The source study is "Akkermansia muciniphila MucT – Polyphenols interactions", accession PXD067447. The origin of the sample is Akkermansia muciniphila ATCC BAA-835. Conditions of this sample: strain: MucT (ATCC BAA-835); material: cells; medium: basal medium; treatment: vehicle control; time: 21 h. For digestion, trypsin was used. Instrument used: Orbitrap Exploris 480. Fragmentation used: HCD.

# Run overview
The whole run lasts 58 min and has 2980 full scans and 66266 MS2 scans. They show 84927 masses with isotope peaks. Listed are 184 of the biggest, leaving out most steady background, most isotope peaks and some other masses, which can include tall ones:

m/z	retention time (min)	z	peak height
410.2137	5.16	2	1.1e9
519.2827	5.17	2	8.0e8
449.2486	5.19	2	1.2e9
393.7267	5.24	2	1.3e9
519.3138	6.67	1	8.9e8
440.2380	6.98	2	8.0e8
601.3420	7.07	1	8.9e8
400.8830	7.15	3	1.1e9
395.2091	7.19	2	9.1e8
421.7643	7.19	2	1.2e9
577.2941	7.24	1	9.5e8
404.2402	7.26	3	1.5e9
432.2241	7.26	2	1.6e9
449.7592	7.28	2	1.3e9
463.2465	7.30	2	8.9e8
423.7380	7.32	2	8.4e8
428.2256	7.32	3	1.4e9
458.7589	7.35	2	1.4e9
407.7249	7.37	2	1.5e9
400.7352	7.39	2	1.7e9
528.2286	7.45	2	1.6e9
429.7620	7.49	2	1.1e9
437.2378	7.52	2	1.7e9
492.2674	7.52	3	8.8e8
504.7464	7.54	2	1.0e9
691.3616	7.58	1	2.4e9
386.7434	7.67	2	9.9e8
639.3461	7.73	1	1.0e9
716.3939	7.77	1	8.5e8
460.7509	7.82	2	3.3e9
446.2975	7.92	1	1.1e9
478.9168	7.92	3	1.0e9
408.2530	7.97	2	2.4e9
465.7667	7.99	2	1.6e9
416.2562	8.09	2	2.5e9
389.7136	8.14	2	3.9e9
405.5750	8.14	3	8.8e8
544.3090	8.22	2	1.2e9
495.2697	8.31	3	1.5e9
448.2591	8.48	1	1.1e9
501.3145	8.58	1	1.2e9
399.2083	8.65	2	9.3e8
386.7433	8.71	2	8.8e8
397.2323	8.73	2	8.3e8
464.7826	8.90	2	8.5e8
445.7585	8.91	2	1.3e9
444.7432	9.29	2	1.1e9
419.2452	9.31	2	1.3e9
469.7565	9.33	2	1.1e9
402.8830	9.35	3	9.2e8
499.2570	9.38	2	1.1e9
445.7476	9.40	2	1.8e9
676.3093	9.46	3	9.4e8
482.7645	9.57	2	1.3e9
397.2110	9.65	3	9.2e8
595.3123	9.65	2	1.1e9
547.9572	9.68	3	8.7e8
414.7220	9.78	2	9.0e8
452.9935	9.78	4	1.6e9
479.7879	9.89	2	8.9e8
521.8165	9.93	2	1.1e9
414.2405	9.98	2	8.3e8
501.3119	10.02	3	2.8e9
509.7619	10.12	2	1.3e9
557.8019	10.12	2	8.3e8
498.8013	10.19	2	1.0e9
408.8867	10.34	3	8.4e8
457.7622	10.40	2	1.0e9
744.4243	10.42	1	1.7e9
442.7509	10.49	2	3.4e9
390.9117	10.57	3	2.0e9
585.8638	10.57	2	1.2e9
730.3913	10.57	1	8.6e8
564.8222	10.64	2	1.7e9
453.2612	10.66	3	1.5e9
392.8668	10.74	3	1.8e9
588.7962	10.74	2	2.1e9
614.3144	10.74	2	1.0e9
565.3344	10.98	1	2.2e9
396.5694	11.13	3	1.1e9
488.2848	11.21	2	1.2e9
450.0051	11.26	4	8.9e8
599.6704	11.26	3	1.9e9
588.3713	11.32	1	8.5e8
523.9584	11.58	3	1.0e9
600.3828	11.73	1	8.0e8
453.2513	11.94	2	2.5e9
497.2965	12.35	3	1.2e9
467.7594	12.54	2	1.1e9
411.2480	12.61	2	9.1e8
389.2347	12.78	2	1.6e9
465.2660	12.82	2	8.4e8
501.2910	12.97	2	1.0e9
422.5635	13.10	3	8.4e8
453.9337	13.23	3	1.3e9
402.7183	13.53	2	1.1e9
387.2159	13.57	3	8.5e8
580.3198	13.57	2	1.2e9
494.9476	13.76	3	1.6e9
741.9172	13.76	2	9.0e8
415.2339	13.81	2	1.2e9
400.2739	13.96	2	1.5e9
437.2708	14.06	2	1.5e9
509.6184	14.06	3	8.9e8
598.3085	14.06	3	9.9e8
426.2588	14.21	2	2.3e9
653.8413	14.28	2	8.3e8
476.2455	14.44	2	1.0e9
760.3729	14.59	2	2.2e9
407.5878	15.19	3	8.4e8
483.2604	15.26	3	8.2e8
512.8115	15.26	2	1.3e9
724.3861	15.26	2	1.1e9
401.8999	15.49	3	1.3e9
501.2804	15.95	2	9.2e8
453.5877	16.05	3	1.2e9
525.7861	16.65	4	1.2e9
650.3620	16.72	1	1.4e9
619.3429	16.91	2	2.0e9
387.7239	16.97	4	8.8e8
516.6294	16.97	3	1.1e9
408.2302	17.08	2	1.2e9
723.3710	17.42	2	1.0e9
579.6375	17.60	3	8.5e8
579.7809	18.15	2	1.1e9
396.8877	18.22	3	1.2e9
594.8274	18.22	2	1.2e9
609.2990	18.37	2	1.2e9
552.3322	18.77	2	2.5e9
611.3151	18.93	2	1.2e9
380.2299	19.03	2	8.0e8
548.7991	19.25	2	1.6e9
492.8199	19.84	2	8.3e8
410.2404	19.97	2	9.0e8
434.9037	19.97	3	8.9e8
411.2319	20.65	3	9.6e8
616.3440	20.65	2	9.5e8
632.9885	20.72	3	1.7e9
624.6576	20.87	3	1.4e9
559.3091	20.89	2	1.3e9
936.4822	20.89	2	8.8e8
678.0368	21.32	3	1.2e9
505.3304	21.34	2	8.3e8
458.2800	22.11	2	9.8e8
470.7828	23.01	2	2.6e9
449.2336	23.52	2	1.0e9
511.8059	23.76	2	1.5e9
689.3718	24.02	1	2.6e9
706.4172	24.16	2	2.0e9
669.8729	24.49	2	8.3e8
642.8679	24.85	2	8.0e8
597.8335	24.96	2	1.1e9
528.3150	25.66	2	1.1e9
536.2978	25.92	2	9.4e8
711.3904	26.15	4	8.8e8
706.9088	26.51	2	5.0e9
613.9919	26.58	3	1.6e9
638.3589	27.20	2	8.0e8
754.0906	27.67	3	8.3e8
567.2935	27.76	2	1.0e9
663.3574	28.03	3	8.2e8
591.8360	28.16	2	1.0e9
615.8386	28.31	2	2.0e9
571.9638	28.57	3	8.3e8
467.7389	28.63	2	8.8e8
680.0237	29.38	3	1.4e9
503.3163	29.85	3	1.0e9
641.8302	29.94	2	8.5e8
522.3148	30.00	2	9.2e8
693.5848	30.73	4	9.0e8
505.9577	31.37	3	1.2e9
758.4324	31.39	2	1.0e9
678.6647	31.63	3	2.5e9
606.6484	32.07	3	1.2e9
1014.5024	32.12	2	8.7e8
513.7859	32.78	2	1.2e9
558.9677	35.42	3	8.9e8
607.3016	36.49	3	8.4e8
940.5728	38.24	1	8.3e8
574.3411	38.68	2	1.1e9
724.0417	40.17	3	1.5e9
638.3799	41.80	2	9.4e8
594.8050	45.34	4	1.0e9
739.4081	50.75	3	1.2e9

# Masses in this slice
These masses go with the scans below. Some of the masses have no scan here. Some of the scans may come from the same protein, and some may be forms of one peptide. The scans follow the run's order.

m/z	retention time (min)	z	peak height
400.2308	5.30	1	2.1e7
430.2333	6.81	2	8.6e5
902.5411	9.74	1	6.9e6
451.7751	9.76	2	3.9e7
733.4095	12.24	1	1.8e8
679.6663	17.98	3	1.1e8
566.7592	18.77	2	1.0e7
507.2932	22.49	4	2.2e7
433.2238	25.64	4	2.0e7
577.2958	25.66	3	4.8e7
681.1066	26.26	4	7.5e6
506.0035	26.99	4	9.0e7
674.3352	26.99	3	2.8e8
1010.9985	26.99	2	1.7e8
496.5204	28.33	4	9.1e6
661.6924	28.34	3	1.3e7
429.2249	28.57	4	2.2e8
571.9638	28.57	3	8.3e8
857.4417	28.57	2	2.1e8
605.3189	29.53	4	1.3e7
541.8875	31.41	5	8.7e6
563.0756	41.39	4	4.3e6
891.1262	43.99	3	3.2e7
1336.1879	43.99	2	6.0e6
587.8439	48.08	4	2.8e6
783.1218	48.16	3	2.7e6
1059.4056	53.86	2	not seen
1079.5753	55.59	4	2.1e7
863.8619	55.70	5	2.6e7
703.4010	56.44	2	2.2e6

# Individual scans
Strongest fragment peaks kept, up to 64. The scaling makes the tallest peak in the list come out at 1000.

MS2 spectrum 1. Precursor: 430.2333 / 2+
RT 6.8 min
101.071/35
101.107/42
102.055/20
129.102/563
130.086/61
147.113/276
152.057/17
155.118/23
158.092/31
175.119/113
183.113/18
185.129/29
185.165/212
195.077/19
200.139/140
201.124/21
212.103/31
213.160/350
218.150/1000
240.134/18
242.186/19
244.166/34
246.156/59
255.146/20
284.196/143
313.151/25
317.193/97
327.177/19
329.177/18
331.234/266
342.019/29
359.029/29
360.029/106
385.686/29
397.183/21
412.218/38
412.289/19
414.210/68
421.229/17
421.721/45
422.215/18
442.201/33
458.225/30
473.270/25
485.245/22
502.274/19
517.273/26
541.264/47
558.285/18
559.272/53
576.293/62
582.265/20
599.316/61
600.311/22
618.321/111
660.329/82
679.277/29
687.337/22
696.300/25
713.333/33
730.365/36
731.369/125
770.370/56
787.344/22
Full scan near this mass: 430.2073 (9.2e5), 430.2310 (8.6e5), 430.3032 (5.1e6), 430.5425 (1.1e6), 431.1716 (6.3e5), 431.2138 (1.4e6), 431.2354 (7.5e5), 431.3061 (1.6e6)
Top hit: KAAEDVAR - 90%
Assigned peaks: 200.139 -> b2+, 731.369 -> y7+, 175.119 -> y1+, 660.329 -> y6+, 246.156 -> y2+, 421.721 -> precursor-NH3++, 101.107 -> a1+, 158.092 -> y1-NH3+, 102.055 -> imm E, 183.113 -> b2-NH3+, 421.229 -> precursor-H2O++

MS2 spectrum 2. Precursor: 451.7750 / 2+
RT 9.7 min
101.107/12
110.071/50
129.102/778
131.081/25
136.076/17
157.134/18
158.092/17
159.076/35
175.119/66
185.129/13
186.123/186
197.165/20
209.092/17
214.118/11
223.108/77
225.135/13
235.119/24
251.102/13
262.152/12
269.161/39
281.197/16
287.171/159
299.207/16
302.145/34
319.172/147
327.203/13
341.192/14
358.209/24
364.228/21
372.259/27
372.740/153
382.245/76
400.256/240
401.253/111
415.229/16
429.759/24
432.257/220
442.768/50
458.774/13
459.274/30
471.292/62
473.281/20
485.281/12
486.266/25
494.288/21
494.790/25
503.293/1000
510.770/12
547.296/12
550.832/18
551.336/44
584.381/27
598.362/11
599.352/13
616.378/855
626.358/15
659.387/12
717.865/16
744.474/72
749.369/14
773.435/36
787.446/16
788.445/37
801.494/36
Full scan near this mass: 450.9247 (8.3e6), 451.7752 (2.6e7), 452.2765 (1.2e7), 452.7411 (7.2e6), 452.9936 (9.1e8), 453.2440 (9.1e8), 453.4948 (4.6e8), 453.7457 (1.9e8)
Top hit: TGKIAIGSR - 99%
Assigned peaks: 503.293 -> y5+, 616.378 -> y6+, 400.256 -> b4+, 432.257 -> y4+, 186.123 -> internal GK, 287.171 -> b3+, 372.740 -> y7++, 319.172 -> y3+, 401.253 -> y8++, 382.245 -> b4-H2O+, 744.474 -> y7+, 175.119 -> y1+, 471.292 -> b5+, 442.768 -> precursor-H2O++, 269.161 -> b3-H2O+, 801.494 -> y8+, 159.076 -> b2+, 302.145 -> y3-NH3+, 584.381 -> b6+, 372.259 -> a4+, 486.266 -> y5-NH3+, 131.081 -> a2+, 364.228 -> y7-NH3++, 157.134 -> internal IA-CO, 158.092 -> y1-NH3+, 415.229 -> y4-NH3+, 299.207 -> internal GKI, 185.129 -> internal IA, 599.352 -> y6-NH3+, 101.107 -> imm K, 262.152 -> y2+, 485.281 -> y5-H2O+, 598.362 -> y6-H2O+

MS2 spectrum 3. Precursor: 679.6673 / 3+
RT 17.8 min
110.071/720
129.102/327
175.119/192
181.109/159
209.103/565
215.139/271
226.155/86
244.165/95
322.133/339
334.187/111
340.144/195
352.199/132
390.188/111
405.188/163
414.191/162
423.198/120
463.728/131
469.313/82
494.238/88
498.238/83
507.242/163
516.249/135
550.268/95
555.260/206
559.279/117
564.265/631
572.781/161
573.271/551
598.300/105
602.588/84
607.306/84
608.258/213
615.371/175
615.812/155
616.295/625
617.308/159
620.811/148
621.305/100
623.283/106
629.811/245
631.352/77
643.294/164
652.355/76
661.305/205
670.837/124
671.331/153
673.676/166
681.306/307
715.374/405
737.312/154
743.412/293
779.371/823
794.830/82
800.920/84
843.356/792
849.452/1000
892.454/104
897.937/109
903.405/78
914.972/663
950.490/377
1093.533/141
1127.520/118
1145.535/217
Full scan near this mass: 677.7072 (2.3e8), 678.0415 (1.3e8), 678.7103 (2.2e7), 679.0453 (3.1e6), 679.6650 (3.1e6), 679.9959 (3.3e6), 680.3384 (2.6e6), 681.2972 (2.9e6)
Top hit: EIGHSHPSVSNIVGEM[Oxidation]TAR - 99%
Assigned peaks: 779.371 -> y7+, 110.071 -> imm H, 564.265 -> b11-H2O++, 573.271 -> b11++, 715.374 -> y7-CH4SO+, 215.139 -> a2+, 629.811 -> b12++, 1145.535 -> b11+, 661.305 -> b6+, 175.119 -> y1+, 643.294 -> b6-H2O+, 507.242 -> b10-H2O++, 414.191 -> b8-H2O++, 620.811 -> b12-H2O++, 1093.533 -> y10+, 516.249 -> b10++, 463.728 -> b9-H2O++, 670.837 -> b13-NH3++, 423.198 -> b8++, 1127.520 -> b11-H2O+, 390.188 -> y7++, 897.937 -> y17++, 623.283 -> y5+, 892.454 -> y8+, 621.305 -> b12-NH3++, 494.238 -> y4+

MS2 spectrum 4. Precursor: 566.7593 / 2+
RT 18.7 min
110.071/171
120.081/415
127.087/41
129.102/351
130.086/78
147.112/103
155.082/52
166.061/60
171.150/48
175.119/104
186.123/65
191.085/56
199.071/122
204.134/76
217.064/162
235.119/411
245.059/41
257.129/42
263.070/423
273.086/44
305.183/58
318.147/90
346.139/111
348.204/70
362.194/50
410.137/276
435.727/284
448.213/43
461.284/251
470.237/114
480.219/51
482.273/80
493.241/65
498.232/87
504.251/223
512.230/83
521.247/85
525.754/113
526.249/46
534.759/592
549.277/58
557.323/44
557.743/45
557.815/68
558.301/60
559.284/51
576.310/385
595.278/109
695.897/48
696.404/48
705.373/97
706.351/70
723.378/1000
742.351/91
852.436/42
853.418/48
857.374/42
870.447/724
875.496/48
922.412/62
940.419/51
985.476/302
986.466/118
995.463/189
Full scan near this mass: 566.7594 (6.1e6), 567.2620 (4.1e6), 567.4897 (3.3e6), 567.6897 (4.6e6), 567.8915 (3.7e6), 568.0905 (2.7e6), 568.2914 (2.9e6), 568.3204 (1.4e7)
Top hit: M[Oxidation]DFFDRTGK - 99%
Assigned peaks: 723.378 -> y6+, 870.447 -> y7+, 534.759 -> precursor-CH4SO++, 263.070 -> b2+, 120.081 -> imm F, 576.310 -> y5+, 129.102 -> y1-H2O+, 985.476 -> y8+, 435.727 -> y7++, 410.137 -> b3+, 461.284 -> y4+, 199.071 -> b2-CH4SO+, 346.139 -> b3-CH4SO+, 147.112 -> y1+, 705.373 -> y6-H2O+, 130.086 -> y1-NH3+, 204.134 -> y2+, 706.351 -> y6-NH3+, 493.241 -> y8++, 186.123 -> y2-H2O+, 558.301 -> y5-H2O+, 305.183 -> y3+, 559.284 -> y5-NH3+, 362.194 -> y6++, 853.418 -> y7-NH3+, 852.436 -> y7-H2O+, 245.059 -> b2-H2O+

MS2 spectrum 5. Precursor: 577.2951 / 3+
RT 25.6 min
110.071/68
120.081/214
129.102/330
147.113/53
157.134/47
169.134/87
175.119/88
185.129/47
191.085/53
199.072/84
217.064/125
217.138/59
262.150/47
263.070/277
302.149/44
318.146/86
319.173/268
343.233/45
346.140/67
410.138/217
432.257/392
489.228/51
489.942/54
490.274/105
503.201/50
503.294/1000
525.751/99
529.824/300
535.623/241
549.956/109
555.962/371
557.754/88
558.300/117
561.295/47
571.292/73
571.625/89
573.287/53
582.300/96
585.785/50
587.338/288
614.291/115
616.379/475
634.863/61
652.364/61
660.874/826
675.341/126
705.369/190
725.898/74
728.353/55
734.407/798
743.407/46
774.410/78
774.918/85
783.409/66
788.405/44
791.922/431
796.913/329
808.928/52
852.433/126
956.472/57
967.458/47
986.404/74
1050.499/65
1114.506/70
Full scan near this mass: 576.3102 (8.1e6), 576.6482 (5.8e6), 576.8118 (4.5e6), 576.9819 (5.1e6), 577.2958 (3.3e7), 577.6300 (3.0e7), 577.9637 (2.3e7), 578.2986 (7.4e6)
Against scan 4, the neutral mass is about 597.36 Da heavier. Recurring here: scan 4's b2+ and b3+. Moved by the same mass, divided by the ion's charge: scan 4's y6++ to 660.874 (y12++ here), y7++ to 734.407 (y13++ here), y8++ to 791.922 (y14++ here).
Top hit: M[Oxidation]DFFDRTGKIAIGSR - 99%
Assigned peaks: 503.294 -> y5+, 660.874 -> y12++, 734.407 -> y13++, 616.379 -> y6+, 791.922 -> y14++, 432.257 -> y4+, 555.962 -> precursor-CH4SO+++, 529.824 -> y10++, 587.338 -> y11++, 263.070 -> b2+, 319.173 -> y3+, 410.138 -> b3+, 120.081 -> imm F, 614.291 -> b10++, 571.625 -> precursor-NH3+++, 557.754 -> b9++, 175.119 -> y1+, 199.072 -> b2-CH4SO+, 986.404 -> b8+, 725.898 -> y13-NH3++, 571.292 -> precursor-H2O+++, 1114.506 -> b9+, 346.140 -> b3-CH4SO+, 783.409 -> y14-NH3++, 1050.499 -> b9-CH4SO+, 652.364 -> y12-NH3++, 489.942 -> y13+++, 157.134 -> internal IA-CO, 262.150 -> y2+, 185.129 -> internal IA, 302.149 -> y3-NH3+

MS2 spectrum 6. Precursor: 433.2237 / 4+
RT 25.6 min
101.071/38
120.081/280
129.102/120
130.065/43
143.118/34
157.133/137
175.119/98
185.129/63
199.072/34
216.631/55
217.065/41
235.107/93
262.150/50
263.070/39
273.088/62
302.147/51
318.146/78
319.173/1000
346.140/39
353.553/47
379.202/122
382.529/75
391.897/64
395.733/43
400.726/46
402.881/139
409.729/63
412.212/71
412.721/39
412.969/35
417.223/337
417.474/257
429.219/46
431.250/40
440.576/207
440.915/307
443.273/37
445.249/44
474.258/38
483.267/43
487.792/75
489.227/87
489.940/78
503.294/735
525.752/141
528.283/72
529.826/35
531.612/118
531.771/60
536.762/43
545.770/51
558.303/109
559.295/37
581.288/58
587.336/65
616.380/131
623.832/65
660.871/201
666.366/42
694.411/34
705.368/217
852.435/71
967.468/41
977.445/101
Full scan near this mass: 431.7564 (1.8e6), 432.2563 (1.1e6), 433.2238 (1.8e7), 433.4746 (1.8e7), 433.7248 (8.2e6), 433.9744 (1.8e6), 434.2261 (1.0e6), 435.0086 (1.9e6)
The same neutral mass as scan 5, at another charge and at about the same time. Shared peaks include that scan's y2+, y3+, y5+, y6+, y10++, y11++, y12++ and y13+++.
Top hit: M[Oxidation]DFFDRTGKIAIGSR - 99%
Assigned peaks: 319.173 -> y3+, 503.294 -> y5+, 417.223 -> precursor-CH4SO++++, 440.915 -> y12+++, 120.081 -> imm F, 417.474 -> precursor-CH4SO++++ isotope, 660.871 -> y12++, 157.133 -> internal IA-CO, 616.380 -> y6+, 175.119 -> y1+, 489.940 -> y13+++, 528.283 -> y14+++, 587.336 -> y11++, 391.897 -> y11+++, 185.129 -> internal IA, 216.631 -> y4++, 302.147 -> y3-NH3+, 262.150 -> y2+, 353.553 -> y10+++, 263.070 -> b2+, 346.140 -> b3-CH4SO+, 443.273 -> internal RTGK, 529.826 -> y10++, 199.072 -> b2-CH4SO+

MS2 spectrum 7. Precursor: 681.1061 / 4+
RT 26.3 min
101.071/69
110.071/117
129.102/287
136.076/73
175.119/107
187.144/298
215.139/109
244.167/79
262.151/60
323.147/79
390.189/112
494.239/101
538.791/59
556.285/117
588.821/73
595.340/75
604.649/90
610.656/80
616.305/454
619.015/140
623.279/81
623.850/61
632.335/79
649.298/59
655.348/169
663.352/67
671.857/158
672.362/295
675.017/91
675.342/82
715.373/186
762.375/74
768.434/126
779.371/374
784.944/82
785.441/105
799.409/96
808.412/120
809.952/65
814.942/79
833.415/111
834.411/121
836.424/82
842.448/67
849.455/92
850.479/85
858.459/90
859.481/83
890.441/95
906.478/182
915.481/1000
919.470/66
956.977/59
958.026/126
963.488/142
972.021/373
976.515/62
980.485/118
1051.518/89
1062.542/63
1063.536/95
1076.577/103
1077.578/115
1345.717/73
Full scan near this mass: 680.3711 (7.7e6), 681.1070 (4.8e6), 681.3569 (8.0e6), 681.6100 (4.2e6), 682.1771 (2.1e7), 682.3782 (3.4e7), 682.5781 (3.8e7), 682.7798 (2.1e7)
Against scan 3, the neutral mass is about 684.42 Da heavier. Shared peaks include scan 3's y1+, y4+, y5+, y7+ and y7++. Moved by the same mass, divided by the ion's charge: scan 3's b6+ to 1345.717 (b13+ here), b10++ to 858.459 (b17++ here), b11++ to 915.481 (b18++ here), b12++ to 972.021 (b19++ here).
Top hit: TITGIAKEIGHSHPSVSNIVGEM[Oxidation]TAR - 90%
Assigned peaks: 915.481 -> b18++, 616.305 -> y6-CH4SO+, 779.371 -> y7+, 972.021 -> b19++, 187.144 -> a2+, 715.373 -> y7-CH4SO+, 906.478 -> b18-H2O++, 110.071 -> imm H, 390.189 -> y7++, 215.139 -> b2+, 175.119 -> y1+, 494.239 -> y4+, 849.455 -> b17-H2O++, 858.459 -> b17++, 836.424 -> y24+++, 623.279 -> y5+, 610.656 -> b18+++, 814.942 -> b16++, 1345.717 -> b13+

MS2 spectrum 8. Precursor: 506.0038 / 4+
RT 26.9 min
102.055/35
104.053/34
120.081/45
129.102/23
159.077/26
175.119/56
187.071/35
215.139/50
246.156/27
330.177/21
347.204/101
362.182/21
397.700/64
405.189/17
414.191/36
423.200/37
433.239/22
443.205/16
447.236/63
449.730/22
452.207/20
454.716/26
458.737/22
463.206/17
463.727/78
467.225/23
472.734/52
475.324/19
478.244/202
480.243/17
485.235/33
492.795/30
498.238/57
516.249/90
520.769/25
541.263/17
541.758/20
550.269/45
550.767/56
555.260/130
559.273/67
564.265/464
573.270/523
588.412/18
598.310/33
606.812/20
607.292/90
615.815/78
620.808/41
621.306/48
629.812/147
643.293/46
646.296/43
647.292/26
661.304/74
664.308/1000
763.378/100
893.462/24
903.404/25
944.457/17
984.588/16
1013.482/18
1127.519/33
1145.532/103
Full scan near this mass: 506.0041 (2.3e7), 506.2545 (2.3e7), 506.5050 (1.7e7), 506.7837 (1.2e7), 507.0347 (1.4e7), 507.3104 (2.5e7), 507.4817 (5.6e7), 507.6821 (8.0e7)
Compared with scan 3, the neutral mass is about 15.99 Da lighter. Recurring here: that scan's b6+, b8++, b10++, b11+, b11++, b12++ and y1+. Shifted by that mass: that scan's y4+ to 478.244, y5+ to 607.292, y7+ to 763.378.
Top hit: EIGHSHPSVSNIVGEMTAR - 99%
Assigned peaks: 664.308 -> y6+, 573.270 -> b11++, 564.265 -> b11-H2O++, 478.244 -> y4+, 629.812 -> b12++, 1145.532 -> b11+, 347.204 -> y3+, 763.378 -> y7+, 607.292 -> y5+, 516.249 -> b10++, 463.727 -> b9-H2O++, 661.304 -> b6+, 175.119 -> y1+, 472.734 -> b9++, 215.139 -> a2+, 621.306 -> b12-H2O++ isotope, 643.293 -> b6-H2O+, 646.296 -> y6-H2O+, 620.808 -> b12-H2O++, 423.200 -> b8++, 414.191 -> b8-H2O++, 102.055 -> a1+, 187.071 -> internal GE, 104.053 -> imm M, 1127.519 -> b11-H2O+, 485.235 -> internal PSVSN, 246.156 -> y2+, 159.077 -> internal GE-CO, 330.177 -> y3-NH3+, 1013.482 -> b10-H2O+, 944.457 -> b9+
Probably co-isolated: HTSHLFAVFPGNQISKLK, 4+, precursor 506.78. Ions: 463.206 -> b4+, 475.324 -> y4+, 588.412 -> y5+, 893.462 -> b8+, 984.588 -> y9+

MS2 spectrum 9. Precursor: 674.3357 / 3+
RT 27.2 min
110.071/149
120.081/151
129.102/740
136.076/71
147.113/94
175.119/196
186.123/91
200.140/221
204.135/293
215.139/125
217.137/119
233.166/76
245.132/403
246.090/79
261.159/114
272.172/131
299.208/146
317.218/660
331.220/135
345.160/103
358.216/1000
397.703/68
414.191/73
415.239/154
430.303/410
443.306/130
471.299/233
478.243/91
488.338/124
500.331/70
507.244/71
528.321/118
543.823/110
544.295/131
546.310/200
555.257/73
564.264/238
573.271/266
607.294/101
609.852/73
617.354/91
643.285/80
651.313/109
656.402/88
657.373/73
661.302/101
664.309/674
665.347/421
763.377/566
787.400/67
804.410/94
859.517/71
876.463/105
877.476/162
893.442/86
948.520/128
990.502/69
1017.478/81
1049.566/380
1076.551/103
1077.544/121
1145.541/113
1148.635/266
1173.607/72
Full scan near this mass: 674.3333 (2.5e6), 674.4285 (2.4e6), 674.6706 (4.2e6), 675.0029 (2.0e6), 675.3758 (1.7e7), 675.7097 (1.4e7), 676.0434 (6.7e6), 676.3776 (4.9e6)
The same neutral mass as scan 8, at another charge and at about the same time. The peaks in common include scan 8's b6+, b11+, b11++, y1+, y4+, y5+, y6+ and y7+.
Top hit: EIGHSHPSVSNIVGEMTAR - 99%
Assigned peaks: 664.309 -> y6+, 763.377 -> y7+, 573.271 -> b11++, 564.264 -> b11-H2O++, 175.119 -> y1+, 110.071 -> imm H, 215.139 -> a2+, 1077.544 -> y10+, 1145.541 -> b11+, 876.463 -> y8+, 607.294 -> y5+, 661.302 -> b6+, 478.243 -> y4+, 643.285 -> b6-H2O+, 414.191 -> b8-H2O++, 507.244 -> b10-H2O++, 990.502 -> y9+

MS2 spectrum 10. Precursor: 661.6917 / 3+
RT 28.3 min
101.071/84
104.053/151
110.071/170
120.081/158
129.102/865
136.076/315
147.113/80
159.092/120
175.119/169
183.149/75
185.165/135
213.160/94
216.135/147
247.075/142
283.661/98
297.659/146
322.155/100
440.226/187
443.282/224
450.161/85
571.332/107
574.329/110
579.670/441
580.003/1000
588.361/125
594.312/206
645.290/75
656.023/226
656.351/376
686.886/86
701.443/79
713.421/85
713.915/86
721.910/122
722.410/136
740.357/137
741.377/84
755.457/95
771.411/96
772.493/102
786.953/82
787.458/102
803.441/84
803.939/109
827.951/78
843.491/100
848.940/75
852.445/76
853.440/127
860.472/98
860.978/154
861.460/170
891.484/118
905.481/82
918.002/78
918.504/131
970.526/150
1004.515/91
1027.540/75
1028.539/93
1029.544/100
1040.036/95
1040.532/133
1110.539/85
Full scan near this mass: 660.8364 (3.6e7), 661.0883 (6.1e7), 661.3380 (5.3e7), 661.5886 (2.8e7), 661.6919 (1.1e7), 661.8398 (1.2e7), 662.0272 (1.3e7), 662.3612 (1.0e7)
Top hit: MDFFDRTGKIAIGSRLR - 90%
Assigned peaks: 579.670 -> y15+++, 656.023 -> precursor-NH3+++, 443.282 -> y8++, 175.119 -> y1+, 120.081 -> imm F, 860.978 -> y15-NH3++ isotope, 104.053 -> imm M, 247.075 -> b2+, 918.504 -> y16-NH3++ isotope, 588.361 -> y5+, 571.332 -> y5-NH3+, 772.493 -> y7+, 787.458 -> y14-NH3++ isotope, 860.472 -> y15-NH3++, 755.457 -> y7-NH3+, 713.421 -> y13-NH3++, 786.953 -> y14-NH3++, 701.443 -> y6+, 918.002 -> y16-NH3++

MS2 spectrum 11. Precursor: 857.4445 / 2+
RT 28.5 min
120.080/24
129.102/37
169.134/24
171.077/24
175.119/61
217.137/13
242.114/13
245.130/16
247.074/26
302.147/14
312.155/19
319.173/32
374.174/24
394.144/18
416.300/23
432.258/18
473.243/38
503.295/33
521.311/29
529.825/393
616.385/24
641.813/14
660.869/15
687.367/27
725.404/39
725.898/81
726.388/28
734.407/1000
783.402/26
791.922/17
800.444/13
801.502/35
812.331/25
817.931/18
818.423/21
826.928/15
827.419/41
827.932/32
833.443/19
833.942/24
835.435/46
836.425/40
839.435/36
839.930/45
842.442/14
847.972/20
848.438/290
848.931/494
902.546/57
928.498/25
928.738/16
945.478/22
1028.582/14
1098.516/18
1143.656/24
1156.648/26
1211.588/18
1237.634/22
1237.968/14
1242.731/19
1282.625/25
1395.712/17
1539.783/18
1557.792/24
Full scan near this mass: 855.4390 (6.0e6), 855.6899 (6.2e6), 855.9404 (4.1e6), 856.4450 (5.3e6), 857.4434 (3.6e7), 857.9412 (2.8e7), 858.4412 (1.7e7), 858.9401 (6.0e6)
Relative to scan 5, this peptide measures about 15.99 Da lighter. The peaks in common include scan 5's y3+, y4+, y5+, y6+, y10++, y12++, y13++ and y14++. Moved by the same mass: that scan's b2+ to 247.074, b3+ to 394.144, b9+ to 1098.516.
Top hit: MDFFDRTGKIAIGSR - 99%
Assigned peaks: 734.407 -> y13++, 848.931 -> precursor-NH3++, 529.825 -> y10++, 848.438 -> precursor-H2O++, 725.898 -> y13-NH3++, 175.119 -> y1+, 902.546 -> y9+, 725.404 -> y13-H2O++, 801.502 -> y8+, 503.295 -> y5+, 319.173 -> y3+, 521.311 -> y10-NH3++, 247.074 -> b2+, 783.402 -> y14-NH3++, 1156.648 -> y11-NH3+, 1282.625 -> b11+, 812.331 -> b6+, 616.385 -> y6+, 120.080 -> imm F, 1098.516 -> b9+, 1539.783 -> b14+, 1211.588 -> b10+, 394.144 -> b3+, 432.258 -> y4+, 1395.712 -> b12+, 791.922 -> y14++, 660.869 -> y12++, 641.813 -> b11++, 302.147 -> y3-NH3+

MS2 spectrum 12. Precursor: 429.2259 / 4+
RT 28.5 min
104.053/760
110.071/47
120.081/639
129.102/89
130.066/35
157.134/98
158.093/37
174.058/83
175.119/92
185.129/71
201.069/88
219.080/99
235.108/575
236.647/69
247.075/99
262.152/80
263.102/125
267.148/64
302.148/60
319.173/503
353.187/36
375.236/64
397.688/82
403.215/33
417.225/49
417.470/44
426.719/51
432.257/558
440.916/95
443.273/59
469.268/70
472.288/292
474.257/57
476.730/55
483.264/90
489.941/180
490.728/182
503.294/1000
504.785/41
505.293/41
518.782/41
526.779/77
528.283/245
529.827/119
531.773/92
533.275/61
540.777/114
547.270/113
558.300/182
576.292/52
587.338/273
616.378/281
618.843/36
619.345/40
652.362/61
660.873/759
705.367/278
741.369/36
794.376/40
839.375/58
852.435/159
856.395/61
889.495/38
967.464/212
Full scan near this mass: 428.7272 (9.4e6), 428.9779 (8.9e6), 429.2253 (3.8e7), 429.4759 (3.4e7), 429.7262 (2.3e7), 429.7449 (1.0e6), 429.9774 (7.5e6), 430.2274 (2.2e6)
Same neutral mass as scan 11, at another charge and at about the same time. Shared peaks include scan 11's b2+, y1+, y3+, y4+, y5+, y6+, y10++ and y12++.
Top hit: MDFFDRTGKIAIGSR - 99%
Assigned peaks: 503.294 -> y5+, 104.053 -> imm M, 660.873 -> y12++, 120.081 -> imm F, 235.108 -> internal DF-CO, 432.257 -> y4+, 319.173 -> y3+, 616.378 -> y6+, 587.338 -> y11++, 528.283 -> y14+++, 489.941 -> y13+++, 263.102 -> internal DF, 529.827 -> y10++, 247.075 -> b2+, 219.080 -> a2+, 157.134 -> internal IA-CO, 440.916 -> y12+++, 175.119 -> y1+, 262.152 -> y2+, 185.129 -> internal IA, 652.362 -> y12-NH3++, 302.148 -> y3-NH3+, 443.273 -> internal RTGK, 158.093 -> y1-NH3+

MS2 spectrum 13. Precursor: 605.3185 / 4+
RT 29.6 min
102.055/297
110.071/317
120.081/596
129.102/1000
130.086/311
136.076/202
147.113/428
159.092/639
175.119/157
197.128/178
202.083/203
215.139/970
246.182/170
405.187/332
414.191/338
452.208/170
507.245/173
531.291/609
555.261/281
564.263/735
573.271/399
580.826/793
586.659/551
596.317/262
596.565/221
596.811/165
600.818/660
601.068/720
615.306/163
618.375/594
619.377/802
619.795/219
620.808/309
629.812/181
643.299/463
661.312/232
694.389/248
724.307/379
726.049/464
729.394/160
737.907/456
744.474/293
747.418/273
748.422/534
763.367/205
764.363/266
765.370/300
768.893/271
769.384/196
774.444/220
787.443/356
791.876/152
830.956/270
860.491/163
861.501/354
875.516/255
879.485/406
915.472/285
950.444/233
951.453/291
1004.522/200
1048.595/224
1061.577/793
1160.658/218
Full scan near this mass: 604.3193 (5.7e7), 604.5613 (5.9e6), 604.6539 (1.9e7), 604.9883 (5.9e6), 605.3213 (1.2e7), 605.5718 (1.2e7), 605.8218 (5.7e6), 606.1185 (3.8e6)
Relative to scan 8, the neutral mass is about 397.26 Da heavier. The peaks in common include that scan's b6+, b11++ and b12++. Shifted by that mass: scan 8's y3+ to 744.474 (y7+ here), y4+ to 875.516 (y8+ here), y6+ to 1061.577 (y10+ here), y7+ to 1160.658 (y11+ here).
Top hit: EIGHSHPSVSNIVGEMTARGLVK - 99%
Assigned peaks: 129.102 -> y1-H2O+, 215.139 -> a2+, 580.826 -> y11++, 1061.577 -> y10+, 564.263 -> b11-H2O++, 601.068 -> precursor-NH3++++, 600.818 -> precursor-H2O++++, 531.291 -> y10++, 586.659 -> y17+++, 726.049 -> y21+++, 643.299 -> b6-H2O+, 737.907 -> y14++, 147.113 -> y1+, 879.485 -> y17++, 573.271 -> b11++, 787.443 -> y15++, 414.191 -> b8-H2O++, 110.071 -> imm H, 130.086 -> y1-NH3+, 620.808 -> b12-H2O++, 102.055 -> a1+, 744.474 -> y7+, 830.956 -> y16++, 875.516 -> y8+, 694.389 -> y13++, 661.312 -> b6+, 1160.658 -> y11+, 763.367 -> b15-H2O++, 202.083 -> internal SN, 629.812 -> b12++, 507.245 -> b10-H2O++, 246.182 -> y2+, 729.394 -> y14-NH3++

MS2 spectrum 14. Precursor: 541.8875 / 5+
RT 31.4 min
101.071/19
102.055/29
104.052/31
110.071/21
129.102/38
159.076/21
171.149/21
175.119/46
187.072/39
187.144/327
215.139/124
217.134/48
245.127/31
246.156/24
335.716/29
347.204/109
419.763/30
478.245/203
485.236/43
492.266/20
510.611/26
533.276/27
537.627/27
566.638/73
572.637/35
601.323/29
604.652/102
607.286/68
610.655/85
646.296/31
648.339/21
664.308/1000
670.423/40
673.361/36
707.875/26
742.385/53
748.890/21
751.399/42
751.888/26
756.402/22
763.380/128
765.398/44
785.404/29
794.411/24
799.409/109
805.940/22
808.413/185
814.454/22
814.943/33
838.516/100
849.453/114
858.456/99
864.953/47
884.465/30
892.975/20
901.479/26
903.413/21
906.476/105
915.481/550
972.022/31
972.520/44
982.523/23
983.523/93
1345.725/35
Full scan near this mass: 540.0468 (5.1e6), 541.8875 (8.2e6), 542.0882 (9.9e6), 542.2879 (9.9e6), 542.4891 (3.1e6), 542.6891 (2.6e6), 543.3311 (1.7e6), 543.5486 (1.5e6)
Relative to scan 7, the neutral mass is about 15.99 Da lighter. The peaks in common include scan 7's b2+, b13+, b16++, b17++, b18++, b18+++, b19++ and y1+. Shifted by that mass: that scan's y4+ to 478.245, y5+ to 607.286, y7+ to 763.380.
Top hit: TITGIAKEIGHSHPSVSNIVGEMTAR - 99%
Assigned peaks: 664.308 -> y6+, 915.481 -> b18++, 187.144 -> a2+, 478.245 -> y4+, 763.380 -> y7+, 215.139 -> b2+, 849.453 -> b17-H2O++, 347.204 -> y3+, 906.476 -> b18-H2O++, 858.456 -> b17++, 610.655 -> b18+++, 607.286 -> y5+, 175.119 -> y1+, 972.520 -> b19++ isotope, 485.236 -> internal PSVSN, 187.072 -> internal GE, 673.361 -> b13++, 1345.725 -> b13+, 572.637 -> b17+++, 814.943 -> b16++, 646.296 -> y6-H2O+, 972.022 -> b19++, 104.052 -> imm M, 102.055 -> imm E, 510.611 -> b15+++, 246.156 -> y2+, 805.940 -> b16-H2O++, 756.402 -> b15-H2O++, 159.076 -> internal TG, 110.071 -> imm H

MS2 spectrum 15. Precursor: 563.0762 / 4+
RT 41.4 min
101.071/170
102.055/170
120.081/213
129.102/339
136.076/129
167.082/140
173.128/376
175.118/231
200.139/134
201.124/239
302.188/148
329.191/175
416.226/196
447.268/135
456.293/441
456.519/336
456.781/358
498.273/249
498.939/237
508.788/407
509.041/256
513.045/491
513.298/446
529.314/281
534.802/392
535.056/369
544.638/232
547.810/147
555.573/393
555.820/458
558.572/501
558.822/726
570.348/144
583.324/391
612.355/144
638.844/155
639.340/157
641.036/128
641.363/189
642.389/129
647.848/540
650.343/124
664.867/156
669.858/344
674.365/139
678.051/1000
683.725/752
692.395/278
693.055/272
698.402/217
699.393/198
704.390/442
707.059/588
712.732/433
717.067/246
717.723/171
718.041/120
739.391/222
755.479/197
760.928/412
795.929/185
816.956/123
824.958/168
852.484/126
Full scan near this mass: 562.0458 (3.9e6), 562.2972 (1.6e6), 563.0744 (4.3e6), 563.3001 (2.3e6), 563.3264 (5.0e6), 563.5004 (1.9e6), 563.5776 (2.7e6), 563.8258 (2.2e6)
Top hit: ISPERIREELDRILLSPGR - 99%
Assigned peaks: 683.725 -> y17+++, 558.822 -> precursor-NH3++++, 558.572 -> precursor-H2O++++, 513.045 -> y17++++, 513.298 -> y17++++ isotope, 456.293 -> y8++, 712.732 -> y18+++, 534.802 -> y18++++, 583.324 -> b5+, 173.128 -> a2+, 535.056 -> y18++++ isotope, 669.858 -> b11++, 529.314 -> y5+, 692.395 -> b18+++, 201.124 -> b2+, 498.939 -> b12+++, 175.118 -> y1+, 739.391 -> b12-NH3++, 699.393 -> y12++, 755.479 -> y7+, 416.226 -> y4+, 795.929 -> b13-NH3++, 329.191 -> y3+, 102.055 -> imm E, 570.348 -> y10++, 642.389 -> y6+, 641.036 -> b16+++, 852.484 -> b14-NH3++

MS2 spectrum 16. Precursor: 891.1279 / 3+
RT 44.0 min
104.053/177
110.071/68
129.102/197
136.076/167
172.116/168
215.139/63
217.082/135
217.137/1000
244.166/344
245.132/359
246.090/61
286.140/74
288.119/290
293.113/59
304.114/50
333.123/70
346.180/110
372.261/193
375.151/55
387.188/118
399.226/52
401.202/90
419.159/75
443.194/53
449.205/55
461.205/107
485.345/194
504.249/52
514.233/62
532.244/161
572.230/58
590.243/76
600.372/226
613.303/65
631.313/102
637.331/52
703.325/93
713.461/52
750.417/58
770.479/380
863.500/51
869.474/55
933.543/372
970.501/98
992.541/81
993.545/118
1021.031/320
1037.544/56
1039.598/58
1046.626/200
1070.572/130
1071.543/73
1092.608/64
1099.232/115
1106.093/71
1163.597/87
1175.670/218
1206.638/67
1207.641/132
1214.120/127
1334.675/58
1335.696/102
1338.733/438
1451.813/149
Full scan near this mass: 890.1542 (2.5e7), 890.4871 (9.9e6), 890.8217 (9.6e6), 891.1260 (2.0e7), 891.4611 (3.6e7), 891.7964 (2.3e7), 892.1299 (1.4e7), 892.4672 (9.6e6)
Top hit: MLTDAVTSDASQIYELYGIDIKPK - 99%
Assigned peaks: 217.137 -> a2+, 1338.733 -> y11+, 770.479 -> y7+, 933.543 -> y8+, 245.132 -> b2+, 244.166 -> y2+, 1021.031 -> y18++, 288.119 -> internal TDA, 600.372 -> y5+, 1175.670 -> y10+, 1046.626 -> y9+, 129.102 -> y1-H2O+, 485.345 -> y4+, 372.261 -> y3+, 104.053 -> imm M, 136.076 -> imm Y, 532.244 -> b5+, 1451.813 -> y12+, 217.082 -> internal TD, 1070.572 -> y19++, 1214.120 -> y22++, 387.188 -> internal TDAV, 346.180 -> b3+, 461.205 -> b4+, 631.313 -> b6+, 970.501 -> y17++, 401.202 -> internal LTDA, 1163.597 -> y21++, 286.140 -> internal DAV, 1106.093 -> y20++, 613.303 -> b6-H2O+, 215.139 -> internal LT, 514.233 -> b5-H2O+, 293.113 -> internal YE, 869.474 -> y15++, 375.151 -> internal TSDA, 449.205 -> internal YGID, 443.194 -> b4-H2O+, 713.461 -> y6+, 399.226 -> internal GIDI, 504.249 -> a5+, 304.114 -> internal TSD

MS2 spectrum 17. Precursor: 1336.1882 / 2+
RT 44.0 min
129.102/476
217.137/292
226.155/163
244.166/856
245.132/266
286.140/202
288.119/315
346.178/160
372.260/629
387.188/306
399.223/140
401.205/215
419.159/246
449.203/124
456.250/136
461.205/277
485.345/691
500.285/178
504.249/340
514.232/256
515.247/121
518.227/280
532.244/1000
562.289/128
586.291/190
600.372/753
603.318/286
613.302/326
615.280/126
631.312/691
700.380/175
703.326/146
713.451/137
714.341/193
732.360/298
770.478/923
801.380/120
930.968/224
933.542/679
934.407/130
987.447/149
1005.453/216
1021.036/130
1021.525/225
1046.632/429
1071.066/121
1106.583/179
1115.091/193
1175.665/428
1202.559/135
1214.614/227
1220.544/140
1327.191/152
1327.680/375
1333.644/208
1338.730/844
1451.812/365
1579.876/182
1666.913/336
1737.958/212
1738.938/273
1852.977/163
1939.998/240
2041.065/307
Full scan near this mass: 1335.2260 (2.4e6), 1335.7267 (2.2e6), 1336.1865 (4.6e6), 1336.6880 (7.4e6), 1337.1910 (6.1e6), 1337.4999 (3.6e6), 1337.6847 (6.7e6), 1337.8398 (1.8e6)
The same neutral mass as scan 16, at another charge and at about the same time. The peaks in common include scan 16's y6+, y7+, y8+, y9+, y10+, y11+, y12+ and y18++.
Top hit: MLTDAVTSDASQIYELYGIDIKPK - 99%
Assigned peaks: 532.244 -> b5+, 770.478 -> y7+, 244.166 -> y2+, 1338.730 -> y11+, 600.372 -> y5+, 485.345 -> y4+, 631.312 -> b6+, 933.542 -> y8+, 372.260 -> y3+, 129.102 -> y1-H2O+, 1046.632 -> y9+, 1175.665 -> y10+, 1327.680 -> precursor-NH3++, 1451.812 -> y12+, 504.249 -> a5+, 1666.913 -> y14+, 613.302 -> b6-H2O+, 288.119 -> internal TDA, 2041.065 -> y18+, 387.188 -> internal TDAV, 732.360 -> b7+, 217.137 -> a2+, 603.318 -> a6+, 461.205 -> b4+, 245.132 -> b2+, 514.232 -> b5-H2O+, 1939.998 -> y17+, 1214.614 -> b22++, 1005.453 -> b10+, 401.205 -> internal LTDA, 1737.958 -> y15+, 1333.644 -> b13+, 286.140 -> internal DAV, 714.341 -> b7-H2O+, 1579.876 -> y13+, 1852.977 -> y16+, 226.155 -> y2-H2O+, 346.178 -> b3+, 1327.191 -> precursor-H2O++, 987.447 -> b10-H2O+, 399.223 -> internal GIDI, 1220.544 -> b12+, 713.451 -> y6+, 1021.036 -> y18++, 934.407 -> b9+, 449.203 -> internal YGID, 801.380 -> b8-H2O+

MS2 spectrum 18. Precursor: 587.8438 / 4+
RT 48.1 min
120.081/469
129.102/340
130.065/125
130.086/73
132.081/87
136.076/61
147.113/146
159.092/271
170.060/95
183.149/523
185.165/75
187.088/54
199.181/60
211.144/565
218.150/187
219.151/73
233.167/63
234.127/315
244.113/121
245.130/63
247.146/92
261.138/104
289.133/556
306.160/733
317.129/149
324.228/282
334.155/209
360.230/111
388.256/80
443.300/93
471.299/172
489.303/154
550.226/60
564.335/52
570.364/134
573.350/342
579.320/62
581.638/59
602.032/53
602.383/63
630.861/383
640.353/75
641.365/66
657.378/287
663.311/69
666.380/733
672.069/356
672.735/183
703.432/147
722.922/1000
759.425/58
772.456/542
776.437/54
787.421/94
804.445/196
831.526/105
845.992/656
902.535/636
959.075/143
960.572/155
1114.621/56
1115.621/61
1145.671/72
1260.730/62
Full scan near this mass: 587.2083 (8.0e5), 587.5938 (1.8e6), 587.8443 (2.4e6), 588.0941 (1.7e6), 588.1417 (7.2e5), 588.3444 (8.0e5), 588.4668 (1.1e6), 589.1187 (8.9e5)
Top hit: WFPLLFVLADGKEKTITGIAK selected as M+1 - 99%
Assigned peaks: 722.922 -> y14++, 666.380 -> y13++, 306.160 -> a2+, 845.992 -> y16++, 902.535 -> y17++, 211.144 -> internal PL, 772.456 -> y15++, 183.149 -> internal PL-CO, 120.081 -> imm F, 630.861 -> y12++, 672.069 -> y19+++, 573.350 -> y11++, 129.102 -> y1-H2O+, 657.378 -> b5+, 324.228 -> internal PLL, 159.092 -> imm W, 334.155 -> b2+, 804.445 -> b6+, 218.150 -> y2+, 471.299 -> internal FPLL, 960.572 -> y9+, 489.303 -> y5+, 703.432 -> y7+, 147.113 -> y1+, 959.075 -> y18++, 570.364 -> internal PLLFV, 360.230 -> internal LFV, 831.526 -> y8+, 247.146 -> internal FV, 388.256 -> y4+, 130.086 -> y1-NH3+, 219.151 -> internal FV-CO, 602.383 -> y6+, 245.130 -> internal FP, 564.335 -> y16+++

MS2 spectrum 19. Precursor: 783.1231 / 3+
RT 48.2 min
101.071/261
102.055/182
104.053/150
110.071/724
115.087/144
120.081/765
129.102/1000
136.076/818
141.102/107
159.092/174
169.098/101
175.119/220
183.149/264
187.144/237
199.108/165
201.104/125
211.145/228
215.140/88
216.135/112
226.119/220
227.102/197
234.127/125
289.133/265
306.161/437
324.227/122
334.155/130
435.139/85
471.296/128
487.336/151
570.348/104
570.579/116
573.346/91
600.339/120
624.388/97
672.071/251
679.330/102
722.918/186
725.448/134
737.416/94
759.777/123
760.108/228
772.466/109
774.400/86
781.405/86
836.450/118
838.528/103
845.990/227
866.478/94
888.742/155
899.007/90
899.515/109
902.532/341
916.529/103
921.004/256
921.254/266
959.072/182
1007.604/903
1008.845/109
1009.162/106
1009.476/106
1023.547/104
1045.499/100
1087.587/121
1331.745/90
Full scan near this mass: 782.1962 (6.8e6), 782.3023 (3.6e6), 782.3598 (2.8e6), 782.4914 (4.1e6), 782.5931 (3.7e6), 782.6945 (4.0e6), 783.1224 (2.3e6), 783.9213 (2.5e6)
Top hit: WFPLLFVLADGKEKTITGIAK - 90%
Assigned peaks: 129.102 -> y1-H2O+, 1007.604 -> y19++, 120.081 -> imm F, 306.161 -> a2+, 902.532 -> y17++, 672.071 -> y19+++, 845.990 -> y16++, 722.918 -> y14++, 102.055 -> imm E, 959.072 -> y18++, 159.092 -> imm W, 334.155 -> b2+, 471.296 -> y5-H2O+, 324.227 -> internal PLL, 772.466 -> y15++, 573.346 -> y11++, 1331.745 -> y13+

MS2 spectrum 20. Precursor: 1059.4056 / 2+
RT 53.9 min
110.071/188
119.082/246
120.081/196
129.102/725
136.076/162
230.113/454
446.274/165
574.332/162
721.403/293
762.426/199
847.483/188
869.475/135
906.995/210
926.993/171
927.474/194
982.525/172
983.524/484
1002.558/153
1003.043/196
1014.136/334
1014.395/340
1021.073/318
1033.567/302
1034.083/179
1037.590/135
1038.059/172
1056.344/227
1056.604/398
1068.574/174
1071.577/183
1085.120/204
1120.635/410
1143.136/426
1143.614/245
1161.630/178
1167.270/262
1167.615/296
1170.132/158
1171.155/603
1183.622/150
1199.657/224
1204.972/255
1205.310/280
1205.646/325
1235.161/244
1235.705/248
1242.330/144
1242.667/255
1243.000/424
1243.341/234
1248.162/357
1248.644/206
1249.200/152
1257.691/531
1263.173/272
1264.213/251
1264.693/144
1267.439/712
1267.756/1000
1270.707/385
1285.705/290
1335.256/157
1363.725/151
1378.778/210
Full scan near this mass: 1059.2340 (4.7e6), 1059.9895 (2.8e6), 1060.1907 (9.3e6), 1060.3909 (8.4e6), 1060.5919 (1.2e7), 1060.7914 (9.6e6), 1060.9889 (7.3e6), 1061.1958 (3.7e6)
Top hit: unassigned

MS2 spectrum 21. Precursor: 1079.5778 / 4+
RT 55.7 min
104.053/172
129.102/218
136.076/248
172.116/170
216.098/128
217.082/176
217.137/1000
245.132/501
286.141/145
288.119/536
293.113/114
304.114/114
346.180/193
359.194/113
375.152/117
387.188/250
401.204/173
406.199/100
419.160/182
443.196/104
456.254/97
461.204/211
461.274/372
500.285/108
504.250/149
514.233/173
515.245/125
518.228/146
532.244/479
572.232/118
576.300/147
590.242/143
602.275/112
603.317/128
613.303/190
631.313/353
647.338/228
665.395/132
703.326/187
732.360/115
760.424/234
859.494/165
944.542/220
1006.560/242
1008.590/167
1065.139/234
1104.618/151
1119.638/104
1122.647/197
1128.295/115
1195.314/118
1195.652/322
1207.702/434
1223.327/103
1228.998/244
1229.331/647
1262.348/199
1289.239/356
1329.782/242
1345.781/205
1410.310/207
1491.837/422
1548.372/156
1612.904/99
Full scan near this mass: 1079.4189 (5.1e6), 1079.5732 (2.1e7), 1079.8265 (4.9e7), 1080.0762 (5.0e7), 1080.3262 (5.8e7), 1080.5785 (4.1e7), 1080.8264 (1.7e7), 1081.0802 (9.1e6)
Relative to scan 16, the neutral mass is about 1643.92 Da heavier. The peaks in common include scan 16's b2+, b3+, b4+, b5+ and b6+.
Top hit: MLTDAVTSDASQIYELYGIDIKPKWFPLLFVLADGKEK - 99%
Assigned peaks: 217.137 -> a2+, 1229.331 -> y32+++ isotope, 288.119 -> internal TDA, 245.132 -> b2+, 532.244 -> b5+, 1207.702 -> y21++, 1491.837 -> y25++, 461.274 -> y4+, 1289.239 -> y22++, 631.313 -> b6+, 1195.652 -> y31+++ isotope, 387.188 -> internal TDAV, 136.076 -> imm Y, 1228.998 -> y32+++, 1329.782 -> y12+, 1006.560 -> y9+, 1065.139 -> y18++, 760.424 -> y7+, 647.338 -> y6+, 944.542 -> y16++, 129.102 -> y1-H2O+, 461.204 -> b4+, 1410.310 -> y24++, 1345.781 -> y23++, 1122.647 -> y19++, 346.180 -> b3+, 613.303 -> b6-H2O+, 217.082 -> internal TD, 514.233 -> b5-H2O+, 401.204 -> internal LTDA, 104.053 -> imm M, 1008.590 -> y17++, 859.494 -> y8+, 1548.372 -> y26++, 504.250 -> a5+, 576.300 -> y5+, 286.141 -> internal DAV, 665.395 -> y12++, 603.317 -> a6+, 216.098 -> internal SQ, 1195.314 -> y31+++, 375.152 -> internal TSDA, 732.360 -> b7+, 293.113 -> internal YE, 304.114 -> internal TSD, 359.194 -> internal AVTS, 443.196 -> b4-H2O+, 1119.638 -> y10+, 406.199 -> internal IYE

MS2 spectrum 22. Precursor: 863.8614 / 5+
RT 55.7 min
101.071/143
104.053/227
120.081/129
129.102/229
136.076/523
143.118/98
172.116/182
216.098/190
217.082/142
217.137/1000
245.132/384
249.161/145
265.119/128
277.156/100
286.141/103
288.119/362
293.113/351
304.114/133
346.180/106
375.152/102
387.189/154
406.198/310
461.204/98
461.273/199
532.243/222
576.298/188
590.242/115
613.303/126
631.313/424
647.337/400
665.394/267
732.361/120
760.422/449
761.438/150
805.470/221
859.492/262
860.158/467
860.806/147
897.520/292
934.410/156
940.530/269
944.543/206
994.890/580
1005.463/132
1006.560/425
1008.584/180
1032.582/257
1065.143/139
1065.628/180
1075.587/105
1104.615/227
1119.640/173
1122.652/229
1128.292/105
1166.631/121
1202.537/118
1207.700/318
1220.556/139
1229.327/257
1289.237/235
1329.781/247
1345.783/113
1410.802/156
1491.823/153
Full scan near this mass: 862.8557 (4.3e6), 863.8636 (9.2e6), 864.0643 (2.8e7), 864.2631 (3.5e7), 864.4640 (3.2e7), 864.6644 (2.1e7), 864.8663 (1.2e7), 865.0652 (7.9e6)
The same neutral mass as scan 21, in a different charge state and at about the same time. Shared peaks include scan 21's y16++, y17++, y18++, y19++, y21++, y22++, y23++ and y25++.
Top hit: MLTDAVTSDASQIYELYGIDIKPKWFPLLFVLADGKEK - 99%
Assigned peaks: 217.137 -> a2+, 994.890 -> y25+++, 136.076 -> imm Y, 760.422 -> y7+, 1006.560 -> y9+, 631.313 -> b6+, 647.337 -> y6+, 245.132 -> b2+, 288.119 -> internal TDA, 293.113 -> internal YE, 1207.700 -> y21++, 406.198 -> internal IYE, 897.520 -> y23+++, 940.530 -> y24+++, 665.394 -> y12++, 859.492 -> y8+, 1032.582 -> y26+++, 1329.781 -> y12+, 1289.237 -> y22++, 129.102 -> y1-H2O+, 1122.652 -> y19++, 104.053 -> imm M, 532.243 -> b5+, 805.470 -> y21+++, 944.543 -> y16++, 461.273 -> y4+, 216.098 -> internal SQ, 576.298 -> y5+, 1008.584 -> y17++, 1119.640 -> y10+, 934.410 -> b9+, 387.189 -> internal TDAV, 1491.823 -> y25++, 249.161 -> internal IY-CO, 101.071 -> imm Q, 217.082 -> internal TD, 1220.556 -> b12+, 1065.143 -> y18++, 304.114 -> internal TSD, 1005.463 -> b10+, 120.081 -> imm F, 265.119 -> internal YE-CO, 613.303 -> b6-H2O+, 732.361 -> b7+, 1202.537 -> b12-H2O+, 1345.783 -> y23++, 346.180 -> b3+, 286.141 -> internal DAV, 375.152 -> internal TSDA, 277.156 -> internal IY, 461.204 -> b4+

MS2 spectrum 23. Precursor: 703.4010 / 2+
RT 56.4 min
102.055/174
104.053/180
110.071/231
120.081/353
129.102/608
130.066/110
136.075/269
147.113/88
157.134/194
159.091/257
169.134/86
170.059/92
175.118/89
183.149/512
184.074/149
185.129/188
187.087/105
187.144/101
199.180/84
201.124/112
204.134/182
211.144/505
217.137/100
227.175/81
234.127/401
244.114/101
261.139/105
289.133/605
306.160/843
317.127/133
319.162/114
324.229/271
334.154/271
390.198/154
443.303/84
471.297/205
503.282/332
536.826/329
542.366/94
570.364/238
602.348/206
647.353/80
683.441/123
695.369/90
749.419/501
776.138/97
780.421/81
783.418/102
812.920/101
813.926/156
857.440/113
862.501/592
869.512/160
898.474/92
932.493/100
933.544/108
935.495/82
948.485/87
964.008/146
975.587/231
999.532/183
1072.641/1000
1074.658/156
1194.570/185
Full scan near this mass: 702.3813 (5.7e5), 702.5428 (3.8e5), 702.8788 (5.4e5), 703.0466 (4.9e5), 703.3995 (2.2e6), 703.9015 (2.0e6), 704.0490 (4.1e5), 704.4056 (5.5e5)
Top hit: WFPLLFVLADGK - 99%
Assigned peaks: 1072.641 -> y10+, 306.160 -> a2+, 129.102 -> y1-H2O+, 862.501 -> y8+, 749.419 -> y7+, 120.081 -> imm F, 503.282 -> y5+, 536.826 -> y10++, 334.154 -> b2+, 324.229 -> internal PLL, 159.091 -> imm W, 570.364 -> internal PLLFV, 975.587 -> y9+, 602.348 -> y6+, 471.297 -> internal FPLL, 204.134 -> y2+, 390.198 -> y4+, 319.162 -> y3+, 147.113 -> y1+

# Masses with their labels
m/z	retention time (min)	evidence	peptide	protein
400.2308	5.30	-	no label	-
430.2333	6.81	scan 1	KAAEDVAR	Polynucleotide adenylyltransferase/metal dependent phosphohydrolase (B2UM12)
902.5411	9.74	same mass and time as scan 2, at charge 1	TGKIAIGSR	Transcriptional regulator, MarR family with acetyltransferase activity (B2UQD2)
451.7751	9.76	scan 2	TGKIAIGSR	Transcriptional regulator, MarR family with acetyltransferase activity (B2UQD2)
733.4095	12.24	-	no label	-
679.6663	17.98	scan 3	EIGHSHPSVSNIVGEM[Oxidation]TAR	Transcriptional regulator, MarR family with acetyltransferase activity (B2UQD2)
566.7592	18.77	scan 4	M[Oxidation]DFFDRTGK	Transcriptional regulator, MarR family with acetyltransferase activity (B2UQD2)
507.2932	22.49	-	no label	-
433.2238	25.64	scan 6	M[Oxidation]DFFDRTGKIAIGSR	Transcriptional regulator, MarR family with acetyltransferase activity (B2UQD2)
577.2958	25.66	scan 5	M[Oxidation]DFFDRTGKIAIGSR	Transcriptional regulator, MarR family with acetyltransferase activity (B2UQD2)
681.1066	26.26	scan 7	TITGIAKEIGHSHPSVSNIVGEM[Oxidation]TAR	Transcriptional regulator, MarR family with acetyltransferase activity (B2UQD2)
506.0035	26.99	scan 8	EIGHSHPSVSNIVGEMTAR	Transcriptional regulator, MarR family with acetyltransferase activity (B2UQD2)
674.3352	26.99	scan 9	EIGHSHPSVSNIVGEMTAR	Transcriptional regulator, MarR family with acetyltransferase activity (B2UQD2)
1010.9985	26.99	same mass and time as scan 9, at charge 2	EIGHSHPSVSNIVGEMTAR	Transcriptional regulator, MarR family with acetyltransferase activity (B2UQD2)
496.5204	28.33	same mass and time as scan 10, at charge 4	MDFFDRTGKIAIGSRLR	Transcriptional regulator, MarR family with acetyltransferase activity (B2UQD2)
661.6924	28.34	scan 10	MDFFDRTGKIAIGSRLR	Transcriptional regulator, MarR family with acetyltransferase activity (B2UQD2)
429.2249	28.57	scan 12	MDFFDRTGKIAIGSR	Transcriptional regulator, MarR family with acetyltransferase activity (B2UQD2)
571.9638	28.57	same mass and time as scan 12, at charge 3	MDFFDRTGKIAIGSR	Transcriptional regulator, MarR family with acetyltransferase activity (B2UQD2)
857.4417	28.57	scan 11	MDFFDRTGKIAIGSR	Transcriptional regulator, MarR family with acetyltransferase activity (B2UQD2)
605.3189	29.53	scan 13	EIGHSHPSVSNIVGEMTARGLVK	Transcriptional regulator, MarR family with acetyltransferase activity (B2UQD2)
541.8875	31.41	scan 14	TITGIAKEIGHSHPSVSNIVGEMTAR	Transcriptional regulator, MarR family with acetyltransferase activity (B2UQD2)
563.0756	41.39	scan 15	ISPERIREELDRILLSPGR	Polynucleotide adenylyltransferase/metal dependent phosphohydrolase (B2UM12)
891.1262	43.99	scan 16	MLTDAVTSDASQIYELYGIDIKPK	Transcriptional regulator, MarR family with acetyltransferase activity (B2UQD2)
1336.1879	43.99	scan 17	MLTDAVTSDASQIYELYGIDIKPK	Transcriptional regulator, MarR family with acetyltransferase activity (B2UQD2)
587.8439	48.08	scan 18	WFPLLFVLADGKEKTITGIAK selected as M+1	Transcriptional regulator, MarR family with acetyltransferase activity (B2UQD2)
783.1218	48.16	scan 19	WFPLLFVLADGKEKTITGIAK	Transcriptional regulator, MarR family with acetyltransferase activity (B2UQD2)
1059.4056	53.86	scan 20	no label	-
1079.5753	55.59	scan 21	MLTDAVTSDASQIYELYGIDIKPKWFPLLFVLADGKEK	Transcriptional regulator, MarR family with acetyltransferase activity (B2UQD2)
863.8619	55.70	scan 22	MLTDAVTSDASQIYELYGIDIKPKWFPLLFVLADGKEK	Transcriptional regulator, MarR family with acetyltransferase activity (B2UQD2)
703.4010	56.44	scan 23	WFPLLFVLADGK	Transcriptional regulator, MarR family with acetyltransferase activity (B2UQD2)

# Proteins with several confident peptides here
- Scans 1 and 15: 2 peptides of Polynucleotide adenylyltransferase/metal dependent phosphohydrolase (Amuc_1636, B2UM12). These scans cover residues 12-19 and 199-217 of its 464 residues.
- Scans 2, 3, 4, 5, 6, 7, 8, 9, 10, 11, 12, 13, 14, 16, 17, 18, 19, 21, 22 and 23: 11 peptides of Transcriptional regulator, MarR family with acetyltransferase activity (Amuc_0834, B2UQD2). These scans cover residues 1-85 of its 318 residues.